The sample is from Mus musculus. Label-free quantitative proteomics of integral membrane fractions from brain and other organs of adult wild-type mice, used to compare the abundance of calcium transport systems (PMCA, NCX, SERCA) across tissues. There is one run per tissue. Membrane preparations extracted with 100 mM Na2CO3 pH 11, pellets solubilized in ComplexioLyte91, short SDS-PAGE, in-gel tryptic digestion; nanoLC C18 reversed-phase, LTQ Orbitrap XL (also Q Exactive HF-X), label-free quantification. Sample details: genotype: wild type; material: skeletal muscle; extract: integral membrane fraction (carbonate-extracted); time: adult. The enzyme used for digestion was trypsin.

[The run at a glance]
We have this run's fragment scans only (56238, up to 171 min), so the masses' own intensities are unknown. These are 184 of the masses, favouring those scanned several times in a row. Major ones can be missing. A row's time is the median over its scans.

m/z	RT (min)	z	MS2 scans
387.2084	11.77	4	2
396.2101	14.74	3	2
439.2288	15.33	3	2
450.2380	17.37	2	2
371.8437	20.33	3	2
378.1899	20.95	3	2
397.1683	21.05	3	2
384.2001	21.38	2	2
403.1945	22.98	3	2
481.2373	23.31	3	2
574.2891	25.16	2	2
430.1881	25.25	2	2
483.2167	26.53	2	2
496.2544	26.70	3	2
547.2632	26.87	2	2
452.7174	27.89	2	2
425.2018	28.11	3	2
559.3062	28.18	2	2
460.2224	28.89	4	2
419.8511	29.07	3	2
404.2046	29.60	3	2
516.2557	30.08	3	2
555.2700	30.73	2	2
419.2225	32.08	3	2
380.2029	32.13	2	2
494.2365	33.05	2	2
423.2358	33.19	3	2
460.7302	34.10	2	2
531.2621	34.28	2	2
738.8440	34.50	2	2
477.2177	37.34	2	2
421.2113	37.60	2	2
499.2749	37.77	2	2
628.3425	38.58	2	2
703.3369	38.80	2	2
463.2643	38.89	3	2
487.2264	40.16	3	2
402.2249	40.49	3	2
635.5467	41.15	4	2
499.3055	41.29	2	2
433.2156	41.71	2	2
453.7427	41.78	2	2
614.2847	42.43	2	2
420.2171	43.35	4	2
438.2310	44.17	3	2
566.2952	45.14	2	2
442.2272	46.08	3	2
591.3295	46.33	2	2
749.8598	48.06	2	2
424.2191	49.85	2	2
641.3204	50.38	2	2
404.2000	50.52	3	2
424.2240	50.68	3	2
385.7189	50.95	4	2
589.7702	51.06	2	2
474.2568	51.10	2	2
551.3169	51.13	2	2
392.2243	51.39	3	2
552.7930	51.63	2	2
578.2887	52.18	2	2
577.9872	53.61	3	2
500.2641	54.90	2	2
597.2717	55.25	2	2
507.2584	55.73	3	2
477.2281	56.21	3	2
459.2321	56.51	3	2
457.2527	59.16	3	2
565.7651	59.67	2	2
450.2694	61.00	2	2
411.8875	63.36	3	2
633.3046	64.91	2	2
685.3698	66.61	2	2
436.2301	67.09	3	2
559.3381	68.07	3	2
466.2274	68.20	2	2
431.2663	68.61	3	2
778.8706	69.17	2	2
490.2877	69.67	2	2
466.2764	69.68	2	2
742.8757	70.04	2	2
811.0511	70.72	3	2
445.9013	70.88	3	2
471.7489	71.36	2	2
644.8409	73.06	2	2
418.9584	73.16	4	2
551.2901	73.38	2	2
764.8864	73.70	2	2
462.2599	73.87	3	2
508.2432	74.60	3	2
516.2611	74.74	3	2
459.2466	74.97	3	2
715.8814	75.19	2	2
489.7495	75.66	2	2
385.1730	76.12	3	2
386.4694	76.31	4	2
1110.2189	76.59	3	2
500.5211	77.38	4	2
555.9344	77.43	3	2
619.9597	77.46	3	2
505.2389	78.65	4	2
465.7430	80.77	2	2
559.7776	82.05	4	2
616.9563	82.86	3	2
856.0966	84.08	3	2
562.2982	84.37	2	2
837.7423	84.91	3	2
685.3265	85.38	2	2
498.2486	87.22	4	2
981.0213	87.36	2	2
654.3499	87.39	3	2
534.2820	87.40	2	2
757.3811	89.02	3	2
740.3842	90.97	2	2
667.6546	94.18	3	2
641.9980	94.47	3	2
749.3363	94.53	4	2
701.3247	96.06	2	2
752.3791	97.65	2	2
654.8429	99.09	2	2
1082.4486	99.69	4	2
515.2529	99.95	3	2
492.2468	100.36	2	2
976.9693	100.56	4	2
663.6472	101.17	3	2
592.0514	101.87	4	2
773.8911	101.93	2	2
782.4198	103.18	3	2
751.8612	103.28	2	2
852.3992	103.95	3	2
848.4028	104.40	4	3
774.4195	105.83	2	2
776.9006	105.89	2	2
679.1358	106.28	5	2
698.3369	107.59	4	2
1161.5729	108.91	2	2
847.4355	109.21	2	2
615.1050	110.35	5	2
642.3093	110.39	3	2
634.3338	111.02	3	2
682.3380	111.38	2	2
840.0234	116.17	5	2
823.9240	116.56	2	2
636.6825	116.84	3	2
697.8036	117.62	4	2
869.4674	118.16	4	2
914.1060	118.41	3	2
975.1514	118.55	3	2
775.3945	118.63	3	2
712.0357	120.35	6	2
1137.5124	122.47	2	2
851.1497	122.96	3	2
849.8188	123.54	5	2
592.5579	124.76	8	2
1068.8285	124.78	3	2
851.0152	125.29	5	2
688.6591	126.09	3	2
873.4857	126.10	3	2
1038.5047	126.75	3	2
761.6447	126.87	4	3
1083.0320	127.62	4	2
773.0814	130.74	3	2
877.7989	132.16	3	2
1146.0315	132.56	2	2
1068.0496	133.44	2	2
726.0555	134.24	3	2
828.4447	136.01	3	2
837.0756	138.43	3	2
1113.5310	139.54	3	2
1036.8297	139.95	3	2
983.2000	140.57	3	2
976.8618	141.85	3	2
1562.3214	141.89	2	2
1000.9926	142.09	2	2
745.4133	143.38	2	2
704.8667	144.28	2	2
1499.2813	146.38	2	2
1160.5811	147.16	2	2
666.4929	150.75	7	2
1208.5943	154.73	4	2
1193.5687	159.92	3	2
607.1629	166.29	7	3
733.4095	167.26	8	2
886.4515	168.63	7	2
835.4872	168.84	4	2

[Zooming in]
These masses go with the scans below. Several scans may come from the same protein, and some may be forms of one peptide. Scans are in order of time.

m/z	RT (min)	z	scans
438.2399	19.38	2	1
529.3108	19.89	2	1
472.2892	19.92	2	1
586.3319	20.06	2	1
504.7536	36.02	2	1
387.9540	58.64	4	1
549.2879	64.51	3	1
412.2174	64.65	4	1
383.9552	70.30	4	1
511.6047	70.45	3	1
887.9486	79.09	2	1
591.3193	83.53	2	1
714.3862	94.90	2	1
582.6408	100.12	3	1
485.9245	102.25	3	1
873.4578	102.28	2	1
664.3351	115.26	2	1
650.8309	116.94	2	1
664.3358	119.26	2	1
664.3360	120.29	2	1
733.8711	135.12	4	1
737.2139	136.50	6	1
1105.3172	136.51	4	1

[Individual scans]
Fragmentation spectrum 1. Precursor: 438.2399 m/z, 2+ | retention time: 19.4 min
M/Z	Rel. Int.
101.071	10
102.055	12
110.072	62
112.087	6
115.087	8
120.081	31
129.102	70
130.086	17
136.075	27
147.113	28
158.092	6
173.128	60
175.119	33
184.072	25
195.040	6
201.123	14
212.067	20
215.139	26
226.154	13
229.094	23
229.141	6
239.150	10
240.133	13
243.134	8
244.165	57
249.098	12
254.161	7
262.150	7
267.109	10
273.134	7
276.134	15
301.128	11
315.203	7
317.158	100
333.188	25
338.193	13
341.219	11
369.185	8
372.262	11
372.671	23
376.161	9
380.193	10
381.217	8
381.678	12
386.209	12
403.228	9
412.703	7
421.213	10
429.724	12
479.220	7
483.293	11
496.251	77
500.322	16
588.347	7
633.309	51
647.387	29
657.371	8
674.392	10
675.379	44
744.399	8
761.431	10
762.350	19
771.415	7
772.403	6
Peptide: NNFQKPK
Match probability: 99%
Competing matches: n/a
Peak assignments:
147.113 y1
244.165 y2
372.262 y3
500.322 y4
647.387 y5
761.431 y6
381.217 y6^2+
229.094 b2
376.161 b3
129.102 y1-18
130.086 y1-17
226.154 y2-18
483.293 y4-17
744.399 y6-17
212.067 b2-17
429.724 parent-17^2+
101.071 immonium Q
120.081 immonium F

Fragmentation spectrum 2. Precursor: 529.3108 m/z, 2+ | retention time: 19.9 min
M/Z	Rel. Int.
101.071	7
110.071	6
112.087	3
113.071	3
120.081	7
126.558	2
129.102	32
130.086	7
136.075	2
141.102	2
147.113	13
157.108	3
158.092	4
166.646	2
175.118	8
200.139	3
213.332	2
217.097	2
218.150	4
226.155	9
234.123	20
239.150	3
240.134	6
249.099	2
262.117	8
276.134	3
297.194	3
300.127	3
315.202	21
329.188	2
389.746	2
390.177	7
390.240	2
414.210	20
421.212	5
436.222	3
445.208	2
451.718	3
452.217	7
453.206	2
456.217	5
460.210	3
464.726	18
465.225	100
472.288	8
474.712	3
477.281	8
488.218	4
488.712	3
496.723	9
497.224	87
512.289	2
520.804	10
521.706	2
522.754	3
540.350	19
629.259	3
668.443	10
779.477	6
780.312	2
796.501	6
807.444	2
Peptide: NFQKPKPAK
Match probability: 99%
Competing matches: n/a
Peak assignments:
147.113 y1
218.150 y2
315.202 y3
540.350 y5
668.443 y6
796.501 y7
472.288 y8^2+
262.117 b2
390.177 b3
129.102 y1-18
130.086 y1-17
200.139 y2-18
297.194 y3-18
779.477 y7-17
390.240 y7-17^2+
234.123 a2
101.071 immonium Q
120.081 immonium F

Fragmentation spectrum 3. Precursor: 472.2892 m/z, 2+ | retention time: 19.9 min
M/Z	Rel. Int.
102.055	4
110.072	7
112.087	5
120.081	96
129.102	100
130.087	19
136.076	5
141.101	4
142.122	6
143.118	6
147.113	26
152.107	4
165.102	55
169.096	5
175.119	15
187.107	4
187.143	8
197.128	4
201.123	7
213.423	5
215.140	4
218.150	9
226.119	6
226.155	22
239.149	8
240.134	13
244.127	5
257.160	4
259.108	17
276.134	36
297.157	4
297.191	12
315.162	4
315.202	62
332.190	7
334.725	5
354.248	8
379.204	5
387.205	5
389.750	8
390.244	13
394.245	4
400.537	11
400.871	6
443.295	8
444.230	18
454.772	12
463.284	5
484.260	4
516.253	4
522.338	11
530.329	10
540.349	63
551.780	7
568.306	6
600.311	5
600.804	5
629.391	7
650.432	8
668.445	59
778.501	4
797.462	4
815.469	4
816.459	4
Compared with scan 2, the neutral mass is about 114.04 Da lighter. The peaks in common include scan 2's y1, y2, y3, y5 and y6. Moved by the same mass: scan 2's b3 to 276.134 (b2 here).
Peptide: FQKPKPAK
Match probability: 99%
Competing matches: n/a
Peak assignments:
147.113 y1
218.150 y2
315.202 y3
443.295 y4
540.349 y5
668.445 y6
334.725 y6^2+
276.134 b2
797.462 b7
129.102 y1-18
130.087 y1-17
201.123 y2-17
297.191 y3-18
390.244 y7-17^2+
259.108 b2-17
387.205 b3-17
463.284 parent-18^2+
141.101 PA-28 internal
169.096 PA internal
226.155 KP internal
257.160 QK internal
354.248 KPK internal
394.245 PKPA internal
120.081 immonium F

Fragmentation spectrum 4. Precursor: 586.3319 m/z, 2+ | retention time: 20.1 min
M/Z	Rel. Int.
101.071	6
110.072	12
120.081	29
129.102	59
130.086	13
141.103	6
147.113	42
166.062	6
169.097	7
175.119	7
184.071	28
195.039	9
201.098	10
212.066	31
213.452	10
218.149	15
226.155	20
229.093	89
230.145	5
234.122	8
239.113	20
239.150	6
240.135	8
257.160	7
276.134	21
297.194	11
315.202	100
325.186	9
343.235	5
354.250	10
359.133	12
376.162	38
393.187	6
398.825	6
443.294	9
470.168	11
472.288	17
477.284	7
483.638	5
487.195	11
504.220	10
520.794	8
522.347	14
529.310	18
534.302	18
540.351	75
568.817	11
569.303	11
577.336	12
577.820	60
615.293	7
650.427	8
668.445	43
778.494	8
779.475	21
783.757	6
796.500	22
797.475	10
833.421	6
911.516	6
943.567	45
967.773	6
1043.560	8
Relative to scan 2, the neutral mass is about 114.04 Da heavier. The peaks in common include that scan's y1, y2, y3, y5, y6, y7 and y8^2+. Shifted by that mass: that scan's b2 to 376.162 (b3 here), b3 to 504.220 (b4 here).
Peptide: NNFQKPKPAK
Match probability: 99%
Competing matches: n/a
Peak assignments:
147.113 y1
218.149 y2
315.202 y3
443.294 y4
540.351 y5
668.445 y6
796.500 y7
943.567 y8
472.288 y8^2+
529.310 y9^2+
229.093 b2
376.162 b3
504.220 b4
129.102 y1-18
130.086 y1-17
297.194 y3-18
779.475 y7-17
520.794 y9-17^2+
212.066 b2-17
359.133 b3-17
487.195 b4-17
615.293 b5-17
201.098 a2
577.820 parent-17^2+
141.103 PA-28 internal
169.097 PA internal
226.155 KP internal
257.160 QK internal
276.134 FQ internal
354.250 KPK internal
101.071 immonium Q
120.081 immonium F

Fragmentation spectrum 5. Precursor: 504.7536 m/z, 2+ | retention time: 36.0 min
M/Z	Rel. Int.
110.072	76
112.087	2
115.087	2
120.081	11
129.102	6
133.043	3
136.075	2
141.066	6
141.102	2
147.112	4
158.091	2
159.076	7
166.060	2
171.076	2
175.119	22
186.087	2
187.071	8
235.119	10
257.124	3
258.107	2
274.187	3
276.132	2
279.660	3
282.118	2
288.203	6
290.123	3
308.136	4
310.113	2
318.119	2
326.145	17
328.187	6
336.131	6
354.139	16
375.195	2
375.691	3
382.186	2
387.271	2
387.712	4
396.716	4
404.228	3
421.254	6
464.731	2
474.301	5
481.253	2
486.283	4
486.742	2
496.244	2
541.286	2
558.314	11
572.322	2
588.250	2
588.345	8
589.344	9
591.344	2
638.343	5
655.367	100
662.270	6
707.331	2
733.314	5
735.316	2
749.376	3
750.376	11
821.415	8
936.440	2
Peptide: [+27.9949]-STHPHFVR
Match probability: 75%
Competing matches: S[+27.9949]THPHFVR - 10%; ST[+27.9949]HPHFVR - 5%
These differ only in where the modification sits.
Peak assignments under the best match:
175.119 y1
274.187 y2
421.254 y3
558.314 y4
279.660 y4^2+
655.367 y5
328.187 y5^2+
396.716 y6^2+
354.139 b3
588.250 b5
735.316 b6
158.091 y1-17
404.228 y3-17
541.286 y4-17
638.343 y5-17
336.131 b3-18
326.145 a3
496.244 parent-17^2+
235.119 HP internal
382.186 PHF internal
481.253 PHFV internal
110.072 immonium H
112.087 immonium R-17
120.081 immonium F

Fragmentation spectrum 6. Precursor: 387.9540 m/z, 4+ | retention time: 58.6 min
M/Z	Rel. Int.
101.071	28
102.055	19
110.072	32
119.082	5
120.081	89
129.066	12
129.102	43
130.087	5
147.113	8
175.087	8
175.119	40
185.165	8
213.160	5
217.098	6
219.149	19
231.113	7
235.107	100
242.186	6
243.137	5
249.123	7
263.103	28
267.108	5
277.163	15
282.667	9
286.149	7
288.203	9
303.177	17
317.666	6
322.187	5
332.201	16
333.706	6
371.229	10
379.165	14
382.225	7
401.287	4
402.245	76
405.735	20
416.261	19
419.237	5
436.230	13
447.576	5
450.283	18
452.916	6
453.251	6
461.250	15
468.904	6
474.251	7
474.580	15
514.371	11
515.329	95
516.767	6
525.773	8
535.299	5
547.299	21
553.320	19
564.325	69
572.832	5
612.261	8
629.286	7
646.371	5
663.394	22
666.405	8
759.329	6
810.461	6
Peptide: GAM[+15.9949]EHELVLHQLR
Match probability: 99%
Competing matches: n/a
Peak assignments:
175.119 y1
288.203 y2
416.261 y3
553.320 y4
277.163 y4^2+
666.405 y5
333.706 y5^2+
572.832 y9^2+
382.225 y9^3+
474.251 y11^3+
129.066 b2
564.325 y9-17^2+
101.071 a2
102.055 immonium E
110.072 immonium H

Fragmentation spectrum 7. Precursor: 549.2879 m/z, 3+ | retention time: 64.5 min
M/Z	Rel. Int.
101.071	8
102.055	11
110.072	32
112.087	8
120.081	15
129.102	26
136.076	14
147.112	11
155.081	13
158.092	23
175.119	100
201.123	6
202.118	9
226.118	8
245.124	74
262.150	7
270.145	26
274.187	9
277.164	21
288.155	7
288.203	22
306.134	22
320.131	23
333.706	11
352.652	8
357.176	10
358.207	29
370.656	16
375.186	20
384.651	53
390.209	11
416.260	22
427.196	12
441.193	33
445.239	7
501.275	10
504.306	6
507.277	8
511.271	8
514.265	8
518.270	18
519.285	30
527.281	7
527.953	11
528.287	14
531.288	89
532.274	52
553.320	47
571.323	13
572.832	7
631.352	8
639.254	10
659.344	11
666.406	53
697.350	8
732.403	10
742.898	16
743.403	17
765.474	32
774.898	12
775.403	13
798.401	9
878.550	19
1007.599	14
Against scan 6, this peptide measures about 97.05 Da heavier. The peaks in common include scan 6's y1, y2, y3, y4, y4^2+, y5, y5^2+ and y9^2+. Shifted by that mass: scan 6's b2 to 226.118 (b3 here).
Peptide: PGAM[+15.9949]EHELVLHQLR
Match probability: 99%
Competing matches: n/a
Peak assignments:
175.119 y1
288.203 y2
416.260 y3
553.320 y4
277.164 y4^2+
666.406 y5
333.706 y5^2+
765.474 y6
878.550 y7
1007.599 y8
504.306 y8^2+
572.832 y9^2+
774.898 y13^2+
155.081 b2
226.118 b3
639.254 b6
320.131 b6^2+
384.651 b7^2+
441.193 b8^2+
158.092 y1-17
742.898 y13-64^2+
527.953 parent-64^3+
101.071 immonium Q
102.055 immonium E
110.072 immonium H
112.087 immonium R-17
528.287 parent-64^3+ M+1
743.403 y13-64^2+ M+1
775.403 y13^2+ M+1

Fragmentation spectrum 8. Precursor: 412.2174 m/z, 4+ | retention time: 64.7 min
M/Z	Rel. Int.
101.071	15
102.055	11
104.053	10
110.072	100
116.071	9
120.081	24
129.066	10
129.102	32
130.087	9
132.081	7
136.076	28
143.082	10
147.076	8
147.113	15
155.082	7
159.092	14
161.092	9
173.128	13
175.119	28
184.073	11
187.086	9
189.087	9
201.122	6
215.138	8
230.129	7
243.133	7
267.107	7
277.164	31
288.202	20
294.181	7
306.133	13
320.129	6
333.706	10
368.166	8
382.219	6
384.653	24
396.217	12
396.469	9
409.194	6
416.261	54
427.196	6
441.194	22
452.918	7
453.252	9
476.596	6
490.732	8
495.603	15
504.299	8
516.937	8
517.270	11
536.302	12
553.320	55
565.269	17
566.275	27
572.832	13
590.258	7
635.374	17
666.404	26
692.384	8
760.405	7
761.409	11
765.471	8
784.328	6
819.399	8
The same neutral mass as scan 7, at another charge and at about the same time. Shared peaks include that scan's y3, y4, y4^2+, y5, y5^2+, y6, y8^2+ and y9^2+.
Peptide: PGAM[+15.9949]EHELVLHQLR
Match probability: 70%
Competing matches: P[+15.9949]GAMEHELVLHQLR - 25%
These differ only in where the modification sits.
Peak assignments under the best match:
175.119 y1
288.202 y2
416.261 y3
553.320 y4
277.164 y4^2+
666.404 y5
333.706 y5^2+
765.471 y6
504.299 y8^2+
572.832 y9^2+
382.219 y9^3+
516.937 y13^3+
155.082 b2
320.129 b6^2+
384.653 b7^2+
441.194 b8^2+
490.732 b9^2+
396.217 parent-64^4+
129.066 GA internal
215.138 EL-28 internal
243.133 EL internal
267.107 EH internal
101.071 immonium Q
102.055 immonium E
104.053 immonium M
110.072 immonium H
396.469 parent-64^4+ M+1
517.270 y13^3+ M+1

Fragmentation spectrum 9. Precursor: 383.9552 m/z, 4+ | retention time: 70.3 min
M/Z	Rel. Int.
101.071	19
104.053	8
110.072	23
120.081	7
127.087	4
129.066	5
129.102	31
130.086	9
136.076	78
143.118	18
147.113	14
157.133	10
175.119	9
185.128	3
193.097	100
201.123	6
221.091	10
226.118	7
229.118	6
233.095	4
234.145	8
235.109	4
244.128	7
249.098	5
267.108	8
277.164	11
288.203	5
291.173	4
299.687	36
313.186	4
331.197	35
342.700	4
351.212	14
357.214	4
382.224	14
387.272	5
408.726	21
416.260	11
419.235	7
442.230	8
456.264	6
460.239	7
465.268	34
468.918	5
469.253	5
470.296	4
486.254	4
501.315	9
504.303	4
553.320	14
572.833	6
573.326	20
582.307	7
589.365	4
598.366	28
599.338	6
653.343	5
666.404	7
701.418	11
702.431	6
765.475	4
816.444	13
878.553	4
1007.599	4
Against scan 6, this peptide measures about 16.00 Da lighter. The peaks in common include that scan's y1, y2, y3, y4, y4^2+, y5, y9^2+ and y9^3+. Shifted by that mass, divided by the ion's charge: that scan's y11^3+ to 468.918.
Peptide: GAMEHELVLHQLR
Match probability: 99%
Competing matches: n/a
Peak assignments:
175.119 y1
288.203 y2
416.260 y3
553.320 y4
277.164 y4^2+
666.404 y5
765.475 y6
878.553 y7
1007.599 y8
504.303 y8^2+
572.833 y9^2+
382.224 y9^3+
468.918 y11^3+
129.066 b2
101.071 a2
104.053 immonium M
110.072 immonium H
469.253 y11^3+ M+1

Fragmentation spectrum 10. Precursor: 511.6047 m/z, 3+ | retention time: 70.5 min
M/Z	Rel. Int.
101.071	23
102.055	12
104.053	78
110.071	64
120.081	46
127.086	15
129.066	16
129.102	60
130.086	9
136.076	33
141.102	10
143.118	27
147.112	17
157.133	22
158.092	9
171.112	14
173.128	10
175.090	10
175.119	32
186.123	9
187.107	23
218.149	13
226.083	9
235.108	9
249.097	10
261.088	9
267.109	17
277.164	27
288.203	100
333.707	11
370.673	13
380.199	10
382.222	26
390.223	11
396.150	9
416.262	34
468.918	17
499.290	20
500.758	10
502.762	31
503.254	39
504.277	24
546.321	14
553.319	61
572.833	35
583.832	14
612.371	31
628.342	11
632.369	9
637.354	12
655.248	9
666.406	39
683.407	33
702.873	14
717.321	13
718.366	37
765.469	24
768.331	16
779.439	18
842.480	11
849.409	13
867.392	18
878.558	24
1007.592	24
The same neutral mass as scan 9, in a different charge state and at about the same time. Shared peaks include that scan's y4, y4^2+, y5, y6, y7, y8, y9^2+ and y11^3+.
Peptide: GAMEHELVLHQLR
Match probability: 99%
Competing matches: n/a
Peak assignments:
175.119 y1
288.203 y2
416.262 y3
553.319 y4
277.164 y4^2+
666.406 y5
333.707 y5^2+
765.469 y6
878.558 y7
1007.592 y8
572.833 y9^2+
637.354 y10^2+
702.873 y11^2+
468.918 y11^3+
129.066 b2
655.248 b6
768.331 b7
867.392 b8
158.092 y1-17
628.342 y10-18^2+
101.071 a2
249.097 EH-18 internal
261.088 ME internal
267.109 EH internal
396.150 EHE internal
102.055 immonium E
104.053 immonium M
110.071 immonium H

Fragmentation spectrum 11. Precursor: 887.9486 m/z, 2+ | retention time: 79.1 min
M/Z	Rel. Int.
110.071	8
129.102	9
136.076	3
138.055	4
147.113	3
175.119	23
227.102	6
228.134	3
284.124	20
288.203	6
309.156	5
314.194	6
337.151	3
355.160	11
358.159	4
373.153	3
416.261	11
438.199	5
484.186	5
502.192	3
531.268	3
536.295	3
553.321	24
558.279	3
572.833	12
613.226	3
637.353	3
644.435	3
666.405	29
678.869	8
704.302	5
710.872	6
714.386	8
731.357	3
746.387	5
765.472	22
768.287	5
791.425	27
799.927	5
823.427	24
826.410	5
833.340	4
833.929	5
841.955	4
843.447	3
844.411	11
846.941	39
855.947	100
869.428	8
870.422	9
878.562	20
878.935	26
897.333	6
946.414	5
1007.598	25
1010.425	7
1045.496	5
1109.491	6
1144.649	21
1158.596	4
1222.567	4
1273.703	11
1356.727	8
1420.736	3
Relative to scan 7, the neutral mass is about 129.04 Da heavier. Shared peaks include that scan's y2, y3, y4, y5, y6, y7, y8 and y9^2+. Moved by the same mass: that scan's b2 to 284.124 (b3 here), b3 to 355.160 (b4 here), b6 to 768.287 (b7 here).
Peptide: [+27.9949]-TPGAM[+15.9949]EHELVLHQLR
Match probability: 80%
Competing matches: T[+27.9949]PGAM[+15.9949]EHELVLHQLR - 10%
These differ only in where the modification sits.
Peak assignments under the best match:
175.119 y1
288.203 y2
416.261 y3
553.321 y4
666.405 y5
765.472 y6
878.562 y7
1007.598 y8
1144.649 y9
572.833 y9^2+
1273.703 y10
637.353 y10^2+
1420.736 y11
710.872 y11^2+
746.387 y12^2+
823.427 y14^2+
227.102 b2
284.124 b3
355.160 b4
502.192 b5
768.287 b7
897.333 b8
1010.425 b9
1109.491 b10
1222.567 b11
536.295 y4-17
1356.727 y11-64
678.869 y11-64^2+
714.386 y12-64^2+
791.425 y14-64^2+
337.151 b4-18
438.199 b5-64
484.186 b5-18
613.226 b6-18
704.302 b7-64
833.340 b8-64
1045.496 b10-64
855.947 parent-64^2+
878.935 parent-18^2+
373.153 PGAM[+15.9949] internal
110.071 immonium H

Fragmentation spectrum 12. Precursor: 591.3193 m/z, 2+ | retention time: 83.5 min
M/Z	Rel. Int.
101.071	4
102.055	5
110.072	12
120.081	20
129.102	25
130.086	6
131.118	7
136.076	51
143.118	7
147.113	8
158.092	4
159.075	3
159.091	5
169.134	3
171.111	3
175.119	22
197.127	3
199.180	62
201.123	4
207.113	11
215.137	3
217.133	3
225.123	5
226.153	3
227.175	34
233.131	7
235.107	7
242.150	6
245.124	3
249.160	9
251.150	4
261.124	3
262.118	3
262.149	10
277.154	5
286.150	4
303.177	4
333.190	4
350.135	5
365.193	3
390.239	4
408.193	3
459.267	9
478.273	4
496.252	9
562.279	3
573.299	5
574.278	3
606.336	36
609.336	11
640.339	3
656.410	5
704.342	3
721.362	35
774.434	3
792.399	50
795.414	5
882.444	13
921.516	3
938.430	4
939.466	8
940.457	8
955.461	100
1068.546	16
Peptide: ILYADFK[+27.9949]QR
Match probability: 90%
Competing matches: n/a
Peak assignments:
175.119 y1
303.177 y2
459.267 y3
606.336 y4
721.362 y5
792.399 y6
955.461 y7
1068.546 y8
227.175 b2
390.239 b3
158.092 y1-17
286.150 y2-17
704.342 y5-17
938.430 y7-17
199.180 a2
207.113 YA-28 internal
235.107 YA internal
249.160 LY-28 internal
277.154 LY internal
350.135 YAD internal
101.071 immonium Q
120.081 immonium F
136.076 immonium Y

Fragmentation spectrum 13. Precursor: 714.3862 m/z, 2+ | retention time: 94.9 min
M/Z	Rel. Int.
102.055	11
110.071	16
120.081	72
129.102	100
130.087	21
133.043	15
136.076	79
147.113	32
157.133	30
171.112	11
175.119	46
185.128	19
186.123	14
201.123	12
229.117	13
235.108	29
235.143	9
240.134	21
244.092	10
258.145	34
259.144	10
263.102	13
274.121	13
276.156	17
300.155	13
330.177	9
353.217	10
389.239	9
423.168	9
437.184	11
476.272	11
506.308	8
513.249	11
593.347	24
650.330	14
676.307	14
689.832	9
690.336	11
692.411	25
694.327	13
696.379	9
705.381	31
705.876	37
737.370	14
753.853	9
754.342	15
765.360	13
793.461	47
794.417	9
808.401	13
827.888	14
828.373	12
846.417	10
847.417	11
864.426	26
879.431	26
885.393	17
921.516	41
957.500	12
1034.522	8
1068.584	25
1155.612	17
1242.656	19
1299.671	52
Peptide: KGSSFQTVSALFR
Match probability: 99%
Competing matches: n/a
Peak assignments:
175.119 y1
506.308 y4
593.347 y5
692.411 y6
793.461 y7
921.516 y8
1068.584 y9
1155.612 y10
1242.656 y11
1299.671 y12
650.330 y12^2+
186.123 b2
705.381 parent-18^2+
705.876 parent-17^2+
240.134 VSA-18 internal
258.145 VSA internal
120.081 immonium F

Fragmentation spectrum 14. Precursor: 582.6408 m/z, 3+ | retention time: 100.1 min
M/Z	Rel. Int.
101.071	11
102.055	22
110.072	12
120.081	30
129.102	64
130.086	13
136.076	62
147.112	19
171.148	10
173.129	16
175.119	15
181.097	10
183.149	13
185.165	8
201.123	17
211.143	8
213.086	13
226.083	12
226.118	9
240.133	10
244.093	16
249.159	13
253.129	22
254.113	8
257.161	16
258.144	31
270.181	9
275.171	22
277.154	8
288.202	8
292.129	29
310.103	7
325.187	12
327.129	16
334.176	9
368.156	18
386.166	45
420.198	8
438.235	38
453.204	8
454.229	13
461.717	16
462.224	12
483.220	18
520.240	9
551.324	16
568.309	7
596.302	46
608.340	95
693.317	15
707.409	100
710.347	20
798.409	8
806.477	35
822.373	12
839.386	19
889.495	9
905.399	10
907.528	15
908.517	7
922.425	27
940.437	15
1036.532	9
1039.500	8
Peptide: [+27.9949]-NKDPLNETVVGLYQK
Match probability: 85%
Competing matches: another sequence or form - 15%
Peak assignments:
147.112 y1
275.171 y2
438.235 y3
551.324 y4
608.340 y5
707.409 y6
806.477 y7
907.528 y8
136.076 b2^2+
386.166 b3
483.220 b4
596.302 b5
710.347 b6
839.386 b7
420.198 b7^2+
940.437 b8
1039.500 b9
129.102 y1-18
130.086 y1-17
257.161 y2-18
258.144 y2-17
253.129 b2-18
254.113 b2-17
368.156 b3-18
693.317 b6-17
922.425 b8-18
461.717 b8-18^2+
568.309 a5
173.129 TV-28 internal
183.149 PL-28 internal
201.123 TV internal
211.143 PL internal
213.086 DP internal
226.083 NE-18 internal
244.093 NE internal
249.159 LY-28 internal
270.181 VGL internal
277.154 LY internal
292.129 YQ internal
325.187 PLN internal
334.176 GLY internal
454.229 PLNE internal
101.071 immonium Q
102.055 immonium E

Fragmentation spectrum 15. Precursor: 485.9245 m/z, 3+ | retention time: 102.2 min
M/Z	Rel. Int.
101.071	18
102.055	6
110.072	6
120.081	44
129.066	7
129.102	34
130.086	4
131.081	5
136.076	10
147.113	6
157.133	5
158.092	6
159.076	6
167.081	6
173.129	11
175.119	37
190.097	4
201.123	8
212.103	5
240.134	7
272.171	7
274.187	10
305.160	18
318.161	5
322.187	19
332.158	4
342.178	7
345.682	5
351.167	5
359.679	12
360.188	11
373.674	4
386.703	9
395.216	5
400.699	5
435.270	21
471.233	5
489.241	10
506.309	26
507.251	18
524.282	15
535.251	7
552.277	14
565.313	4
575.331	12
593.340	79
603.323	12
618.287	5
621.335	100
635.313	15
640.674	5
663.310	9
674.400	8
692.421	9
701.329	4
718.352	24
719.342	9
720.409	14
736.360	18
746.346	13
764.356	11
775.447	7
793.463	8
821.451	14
Against scan 13, the neutral mass is about 27.99 Da heavier. Recurring here: that scan's y1 and y4. Shifted by that mass: scan 13's y5 to 621.335, y6 to 720.409, y7 to 821.451.
Peptide: KGSSFQTVS[+27.9949]ALFR
Match probability: 85%
Competing matches: another sequence or form - 15%
Peak assignments:
175.119 y1
322.187 y2
435.270 y3
506.309 y4
621.335 y5
720.409 y6
821.451 y7
360.188 b4
507.251 b5
635.313 b6
318.161 b6^2+
736.360 b7
158.092 y1-17
305.160 y2-17
603.323 y5-18
342.178 b4-18
489.241 b5-18
618.287 b6-17
718.352 b7-18
719.342 b7-17
359.679 b7-18^2+
173.129 TV-28 internal
201.123 TV internal
101.071 immonium Q
120.081 immonium F

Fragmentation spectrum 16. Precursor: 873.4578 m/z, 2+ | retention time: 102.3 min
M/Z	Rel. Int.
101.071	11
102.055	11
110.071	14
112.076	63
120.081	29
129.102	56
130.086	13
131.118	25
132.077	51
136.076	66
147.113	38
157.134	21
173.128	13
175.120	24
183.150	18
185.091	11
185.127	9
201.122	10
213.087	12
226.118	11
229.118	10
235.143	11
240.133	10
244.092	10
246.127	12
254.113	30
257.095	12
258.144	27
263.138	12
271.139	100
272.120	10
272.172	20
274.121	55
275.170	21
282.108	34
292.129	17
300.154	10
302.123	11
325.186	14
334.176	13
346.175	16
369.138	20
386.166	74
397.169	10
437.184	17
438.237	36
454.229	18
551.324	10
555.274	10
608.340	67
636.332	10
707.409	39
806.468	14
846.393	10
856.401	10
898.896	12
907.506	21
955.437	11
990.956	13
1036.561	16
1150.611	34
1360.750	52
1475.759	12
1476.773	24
The same neutral mass as scan 14, at another charge, but 2 min later. Shared peaks include that scan's b3, y1, y2, y3, y4, y5, y6 and y7.
Peptide: [+27.9949]-NKDPLNETVVGLYQK
Match probability: 75%
Competing matches: NK[+27.9949]DPLNETVVGLYQK - 15%
These differ only in where the modification sits.
Peak assignments under the best match:
147.113 y1
275.170 y2
438.237 y3
551.324 y4
608.340 y5
707.409 y6
806.468 y7
1036.561 y9
1150.611 y10
1360.750 y12
1475.759 y13
271.139 b2
386.166 b3
129.102 y1-18
130.086 y1-17
258.144 y2-17
254.113 b2-17
369.138 b3-17
173.128 TV-28 internal
185.091 DP-28 internal
201.122 TV internal
213.087 DP internal
244.092 NE internal
292.129 YQ internal
325.186 PLN internal
334.176 GLY internal
454.229 PLNE internal
555.274 PLNET internal
101.071 immonium Q
102.055 immonium E
136.076 immonium Y

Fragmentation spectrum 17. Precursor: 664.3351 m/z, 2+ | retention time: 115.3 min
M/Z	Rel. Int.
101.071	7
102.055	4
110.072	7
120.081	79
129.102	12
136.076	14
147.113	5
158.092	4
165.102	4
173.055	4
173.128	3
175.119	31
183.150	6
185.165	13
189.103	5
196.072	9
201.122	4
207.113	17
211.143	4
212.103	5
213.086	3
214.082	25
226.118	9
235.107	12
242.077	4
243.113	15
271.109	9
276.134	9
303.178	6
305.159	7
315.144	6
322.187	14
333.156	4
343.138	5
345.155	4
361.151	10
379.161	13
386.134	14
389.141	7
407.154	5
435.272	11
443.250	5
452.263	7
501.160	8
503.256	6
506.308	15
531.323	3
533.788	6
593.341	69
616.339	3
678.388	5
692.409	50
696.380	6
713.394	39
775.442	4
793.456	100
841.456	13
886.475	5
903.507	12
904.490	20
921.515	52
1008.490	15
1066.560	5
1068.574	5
Compared with scan 15, this peptide measures about 128.10 Da lighter. Recurring here: that scan's y1, y2, y3 and y4.
Peptide: [+27.9949]-GSSFQTVSALFR
Match probability: 60%
Competing matches: GS[+27.9949]SFQTVSALFR - 15%; GSS[+27.9949]FQTVSALFR - 10%
These differ only in where the modification sits.
Peak assignments under the best match:
175.119 y1
322.187 y2
435.272 y3
506.308 y4
593.341 y5
692.409 y6
793.456 y7
921.515 y8
1068.574 y9
173.055 b2
407.154 b4
158.092 y1-17
305.159 y2-17
775.442 y7-18
903.507 y8-18
904.490 y8-17
242.077 b3-18
389.141 b4-18
379.161 a4
173.128 TV-28 internal
201.122 TV internal
207.113 SF-28 internal
235.107 SF internal
276.134 FQ internal
101.071 immonium Q
120.081 immonium F

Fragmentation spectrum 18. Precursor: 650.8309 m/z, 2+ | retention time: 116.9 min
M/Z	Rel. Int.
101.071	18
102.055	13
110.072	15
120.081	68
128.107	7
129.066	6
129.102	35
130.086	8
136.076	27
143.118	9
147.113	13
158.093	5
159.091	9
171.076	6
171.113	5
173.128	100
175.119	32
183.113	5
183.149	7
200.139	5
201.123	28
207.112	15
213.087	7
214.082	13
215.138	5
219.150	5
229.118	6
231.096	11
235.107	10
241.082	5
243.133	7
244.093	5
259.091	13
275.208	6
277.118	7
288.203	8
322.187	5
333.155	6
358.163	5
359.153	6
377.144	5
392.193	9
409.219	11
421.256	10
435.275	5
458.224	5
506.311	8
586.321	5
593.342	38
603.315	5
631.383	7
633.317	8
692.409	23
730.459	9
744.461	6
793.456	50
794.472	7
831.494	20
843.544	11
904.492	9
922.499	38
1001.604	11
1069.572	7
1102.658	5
Compared with scan 13, the neutral mass is about 127.11 Da lighter. The peaks in common include that scan's y1, y4, y5, y6 and y7.
Peptide: GSSFQ[+0.9840]TVSALFR
Match probability: 99%
Competing matches: n/a
Peak assignments:
175.119 y1
322.187 y2
435.275 y3
506.311 y4
593.342 y5
692.409 y6
793.456 y7
922.499 y8
1069.572 y9
158.093 y1-17
904.492 y8-18
214.082 b3-18
120.081 immonium F

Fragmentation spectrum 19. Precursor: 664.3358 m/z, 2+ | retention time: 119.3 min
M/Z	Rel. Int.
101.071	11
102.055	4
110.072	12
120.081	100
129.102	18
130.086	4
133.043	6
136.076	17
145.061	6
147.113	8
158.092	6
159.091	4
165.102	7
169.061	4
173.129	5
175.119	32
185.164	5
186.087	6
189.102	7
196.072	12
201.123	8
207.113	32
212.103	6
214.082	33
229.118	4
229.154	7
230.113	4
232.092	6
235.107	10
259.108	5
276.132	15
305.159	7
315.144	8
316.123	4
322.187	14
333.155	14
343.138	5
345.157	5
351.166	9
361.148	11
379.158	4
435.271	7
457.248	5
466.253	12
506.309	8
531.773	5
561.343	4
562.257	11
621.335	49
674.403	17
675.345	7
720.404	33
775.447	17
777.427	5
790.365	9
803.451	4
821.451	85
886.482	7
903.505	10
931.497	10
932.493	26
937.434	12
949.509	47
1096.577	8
Compared with scan 15, the neutral mass is about 128.09 Da lighter. Shared peaks include that scan's y1, y2, y3, y4, y5, y6 and y7. Shifted by that mass: scan 15's b4 to 232.092 (b3 here), b5 to 379.158 (b4 here).
Peptide: GSSFQTVS[+27.9949]ALFR
Match probability: 90%
Competing matches: n/a
Peak assignments:
175.119 y1
322.187 y2
435.271 y3
506.309 y4
621.335 y5
720.404 y6
821.451 y7
949.509 y8
1096.577 y9
145.061 b2
232.092 b3
379.158 b4
158.092 y1-17
305.159 y2-17
931.497 y8-18
466.253 y8-18^2+
214.082 b3-18
361.148 b4-18
351.166 a4
173.129 TV-28 internal
201.123 TV internal
207.113 SF-28 internal
212.103 QT-18 internal
230.113 QT internal
235.107 SF internal
276.132 FQ internal
101.071 immonium Q
120.081 immonium F

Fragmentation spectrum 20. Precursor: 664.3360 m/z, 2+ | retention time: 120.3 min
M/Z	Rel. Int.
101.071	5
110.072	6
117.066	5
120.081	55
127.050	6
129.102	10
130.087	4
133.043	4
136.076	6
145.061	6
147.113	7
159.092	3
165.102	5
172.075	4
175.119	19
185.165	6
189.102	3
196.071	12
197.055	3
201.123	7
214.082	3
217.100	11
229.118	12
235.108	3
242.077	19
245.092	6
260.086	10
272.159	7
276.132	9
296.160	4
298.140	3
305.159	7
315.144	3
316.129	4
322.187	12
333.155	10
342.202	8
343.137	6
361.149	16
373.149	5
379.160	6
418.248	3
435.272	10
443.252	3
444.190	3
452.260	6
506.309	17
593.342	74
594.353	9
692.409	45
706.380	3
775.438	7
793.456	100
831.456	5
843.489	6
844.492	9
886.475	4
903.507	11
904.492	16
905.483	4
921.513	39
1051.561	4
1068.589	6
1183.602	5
The same precursor as scan 19. A modification may sit on another residue here, which would move the fragments between the two sites. Recurring here: that scan's b2, y1, y2, y3 and y4.
Peptide: GSS[+27.9949]FQTVSALFR
Match probability: 90%
Competing matches: n/a
Peak assignments:
175.119 y1
322.187 y2
435.272 y3
506.309 y4
593.342 y5
692.409 y6
793.456 y7
921.513 y8
1068.589 y9
1183.602 y10
145.061 b2
260.086 b3
305.159 y2-17
418.248 y3-17
775.438 y7-18
903.507 y8-18
904.492 y8-17
452.260 y8-18^2+
1051.561 y9-17
127.050 b2-18
242.077 b3-18
117.066 a2
201.123 TV internal
272.159 SAL internal
101.071 immonium Q
120.081 immonium F

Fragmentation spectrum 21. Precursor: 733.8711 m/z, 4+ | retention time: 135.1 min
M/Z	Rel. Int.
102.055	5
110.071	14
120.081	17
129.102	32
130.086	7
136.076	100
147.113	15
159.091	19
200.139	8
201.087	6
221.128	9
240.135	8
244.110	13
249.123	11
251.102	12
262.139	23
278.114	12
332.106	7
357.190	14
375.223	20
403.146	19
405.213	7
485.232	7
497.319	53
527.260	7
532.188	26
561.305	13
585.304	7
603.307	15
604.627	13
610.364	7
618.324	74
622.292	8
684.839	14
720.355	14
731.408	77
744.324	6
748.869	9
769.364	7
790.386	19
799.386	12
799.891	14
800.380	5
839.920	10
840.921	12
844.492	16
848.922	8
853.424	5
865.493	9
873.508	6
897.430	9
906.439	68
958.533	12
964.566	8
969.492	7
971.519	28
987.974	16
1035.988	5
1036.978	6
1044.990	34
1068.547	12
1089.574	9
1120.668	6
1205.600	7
Peptide: [+27.9949]-GKAEAHFSLVHYAGTVDYNIIGWLDK
Match probability: 45%
Competing matches: GK[+27.9949]AEAHFSLVHYAGTVDYNIIGWLDK - 10%; another sequence or form - 45%
These differ only in where the modification sits.
Peak assignments under the best match:
147.113 y1
262.139 y2
375.223 y3
561.305 y4
618.324 y5
731.408 y6
844.492 y7
958.533 y8
485.232 b5
622.292 b6
769.364 b7
1068.547 b10
1205.600 b11
603.307 b11^2+
684.839 b12^2+
720.355 b13^2+
748.869 b14^2+
799.386 b15^2+
848.922 b16^2+
906.439 b17^2+
604.627 b17^3+
987.974 b18^2+
1044.990 b19^2+
853.424 b23^3+
129.102 y1-18
130.086 y1-17
790.386 b15-18^2+
839.920 b16-18^2+
897.430 b17-18^2+
1035.988 b19-18^2+
200.139 KA internal
201.087 AE internal
244.110 GW internal
278.114 YN internal
357.190 IGW internal
102.055 immonium E
110.071 immonium H
120.081 immonium F
136.076 immonium Y
159.091 immonium W
799.891 b15^2+ M+1

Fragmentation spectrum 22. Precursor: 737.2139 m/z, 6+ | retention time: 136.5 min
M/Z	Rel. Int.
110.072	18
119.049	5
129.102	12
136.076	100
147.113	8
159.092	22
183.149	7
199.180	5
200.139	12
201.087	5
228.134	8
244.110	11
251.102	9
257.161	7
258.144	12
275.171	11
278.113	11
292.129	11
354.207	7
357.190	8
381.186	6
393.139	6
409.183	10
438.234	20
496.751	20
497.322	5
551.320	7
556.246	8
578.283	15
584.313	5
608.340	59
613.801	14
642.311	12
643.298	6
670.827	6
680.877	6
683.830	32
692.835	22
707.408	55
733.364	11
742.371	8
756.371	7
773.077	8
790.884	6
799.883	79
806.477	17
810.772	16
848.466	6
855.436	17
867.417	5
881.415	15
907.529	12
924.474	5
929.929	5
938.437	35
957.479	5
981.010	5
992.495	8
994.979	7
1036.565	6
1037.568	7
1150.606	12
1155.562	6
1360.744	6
Relative to scan 14, the neutral mass is about 2672.34 Da heavier. The peaks in common include scan 14's y1, y2, y3, y4, y5, y6, y7 and y8.
Peptide: AEAHFSLVHYAGTVDYNIIGWLDKNKDPLNETVVGLYQK
Match probability: 99%
Competing matches: n/a
Peak assignments:
147.113 y1
275.171 y2
438.234 y3
551.320 y4
608.340 y5
707.408 y6
354.207 y6^2+
806.477 y7
907.529 y8
1036.565 y9
1150.606 y10
1360.744 y12
680.877 y12^2+
1037.568 y18^2+
773.077 y20^3+
810.772 y21^3+
848.466 y22^3+
201.087 b2
409.183 b4
556.246 b5
756.371 b7
855.436 b8
992.495 b9
496.751 b9^2+
1155.562 b10
578.283 b10^2+
613.801 b11^2+
642.311 b12^2+
692.835 b13^2+
742.371 b14^2+
799.883 b15^2+
881.415 b16^2+
938.437 b17^2+
994.979 b18^2+
129.102 y1-18
257.161 y2-18
258.144 y2-17
683.830 b13-18^2+
733.364 b14-18^2+
790.884 b15-18^2+
929.929 b17-17^2+
381.186 a4
200.139 NI-28 internal
228.134 NI internal
244.110 GW internal
278.113 YN internal
292.129 YQ internal
357.190 IGW internal
393.139 DYN internal
110.072 immonium H
136.076 immonium Y
159.092 immonium W

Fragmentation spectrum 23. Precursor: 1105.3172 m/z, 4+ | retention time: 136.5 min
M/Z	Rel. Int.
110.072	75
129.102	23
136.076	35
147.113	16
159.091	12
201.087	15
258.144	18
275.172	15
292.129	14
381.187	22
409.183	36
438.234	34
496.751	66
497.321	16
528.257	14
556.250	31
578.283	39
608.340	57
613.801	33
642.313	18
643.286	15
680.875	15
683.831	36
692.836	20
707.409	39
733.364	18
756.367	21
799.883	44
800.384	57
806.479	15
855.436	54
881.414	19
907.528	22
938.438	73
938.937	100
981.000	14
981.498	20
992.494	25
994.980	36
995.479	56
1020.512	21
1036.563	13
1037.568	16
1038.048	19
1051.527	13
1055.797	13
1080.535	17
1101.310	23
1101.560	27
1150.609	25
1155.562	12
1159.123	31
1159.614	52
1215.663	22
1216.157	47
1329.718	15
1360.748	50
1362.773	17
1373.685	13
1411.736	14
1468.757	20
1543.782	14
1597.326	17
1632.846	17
Same neutral mass as scan 22, at another charge and at about the same time. The peaks in common include that scan's y6, y7, y8, y9, y10, y12, y12^2+ and y18^2+.
Peptide: AEAHFSLVHYAGTVDYNIIGWLDKNKDPLNETVVGLYQK
Match probability: 99%
Competing matches: n/a
Peak assignments:
147.113 y1
275.172 y2
438.234 y3
608.340 y5
707.409 y6
806.479 y7
907.528 y8
1036.563 y9
1150.609 y10
1360.748 y12
680.875 y12^2+
1037.568 y18^2+
1159.123 y20^2+
1215.663 y21^2+
201.087 b2
409.183 b4
556.250 b5
643.286 b6
756.367 b7
855.436 b8
992.494 b9
496.751 b9^2+
1155.562 b10
578.283 b10^2+
613.801 b11^2+
642.313 b12^2+
692.836 b13^2+
799.883 b15^2+
881.414 b16^2+
938.438 b17^2+
994.980 b18^2+
1051.527 b19^2+
129.102 y1-18
258.144 y2-17
683.831 b13-18^2+
733.364 b14-18^2+
381.187 a4
528.257 a5
292.129 YQ internal
110.072 immonium H
136.076 immonium Y
159.091 immonium W
800.384 b15^2+ M+1
938.937 b17^2+ M+1
995.479 b18^2+ M+1
1216.157 y21^2+ M+1

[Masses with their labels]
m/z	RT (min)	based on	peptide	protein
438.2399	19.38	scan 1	NNFQKPK	Myh4 (or a close relative)
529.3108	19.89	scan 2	NFQKPKPAK	Myh4 (or a close relative)
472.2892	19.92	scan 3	FQKPKPAK	Myh4 (or a close relative)
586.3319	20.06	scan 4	NNFQKPKPAK	Myh4 (or a close relative)
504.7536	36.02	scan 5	[+27.9949]-STHPHFVR (site uncertain)	Myh4 (or a close relative)
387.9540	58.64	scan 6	GAM[+15.9949]EHELVLHQLR	Myh4 (or a close relative)
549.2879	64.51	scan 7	PGAM[+15.9949]EHELVLHQLR	Myh4 (or a close relative)
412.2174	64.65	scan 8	PGAM[+15.9949]EHELVLHQLR (site uncertain)	Myh4 (or a close relative)
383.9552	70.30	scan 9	GAMEHELVLHQLR	Myh4 (or a close relative)
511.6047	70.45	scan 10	GAMEHELVLHQLR	Myh4 (or a close relative)
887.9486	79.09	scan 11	[+27.9949]-TPGAM[+15.9949]EHELVLHQLR (site uncertain)	Myh4 (or a close relative)
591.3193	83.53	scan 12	ILYADFK[+27.9949]QR	Myh4 (or a close relative)
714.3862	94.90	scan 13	KGSSFQTVSALFR	Myh4 (or a close relative)
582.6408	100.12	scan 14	[+27.9949]-NKDPLNETVVGLYQK	Myh4 (or a close relative)
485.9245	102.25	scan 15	KGSSFQTVS[+27.9949]ALFR	Myh4 (or a close relative)
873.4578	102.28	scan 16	[+27.9949]-NKDPLNETVVGLYQK (site uncertain)	Myh4 (or a close relative)
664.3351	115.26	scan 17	[+27.9949]-GSSFQTVSALFR (site uncertain)	Myh4 (or a close relative)
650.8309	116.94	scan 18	GSSFQ[+0.9840]TVSALFR	Myh4 (or a close relative)
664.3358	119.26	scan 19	GSSFQTVS[+27.9949]ALFR	Myh4 (or a close relative)
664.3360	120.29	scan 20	GSS[+27.9949]FQTVSALFR	Myh4 (or a close relative)
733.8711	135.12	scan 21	[+27.9949]-GKAEAHFSLVHYAGTVDYNIIGWLDK (only a guess)	Myh4, if the peptide is right
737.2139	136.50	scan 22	AEAHFSLVHYAGTVDYNIIGWLDKNKDPLNETVVGLYQK	Myh4
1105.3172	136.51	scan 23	AEAHFSLVHYAGTVDYNIIGWLDKNKDPLNETVVGLYQK	Myh4

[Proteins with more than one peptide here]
- Scans 1, 2, 3, 4, 5, 6, 7, 8, 9, 10, 11, 12, 13, 14, 15, 16, 17, 18, 19, 20, 22 and 23: 13 peptides of Myosin-4 (Myh4, Q5SX39). These scans cover residues 564-573, 576-614, 644-656, 668-675, 684-698 and 717-725 of its 1939 residues. 12 of the peptides could also come from a close relative. Scan 21 may belong here too.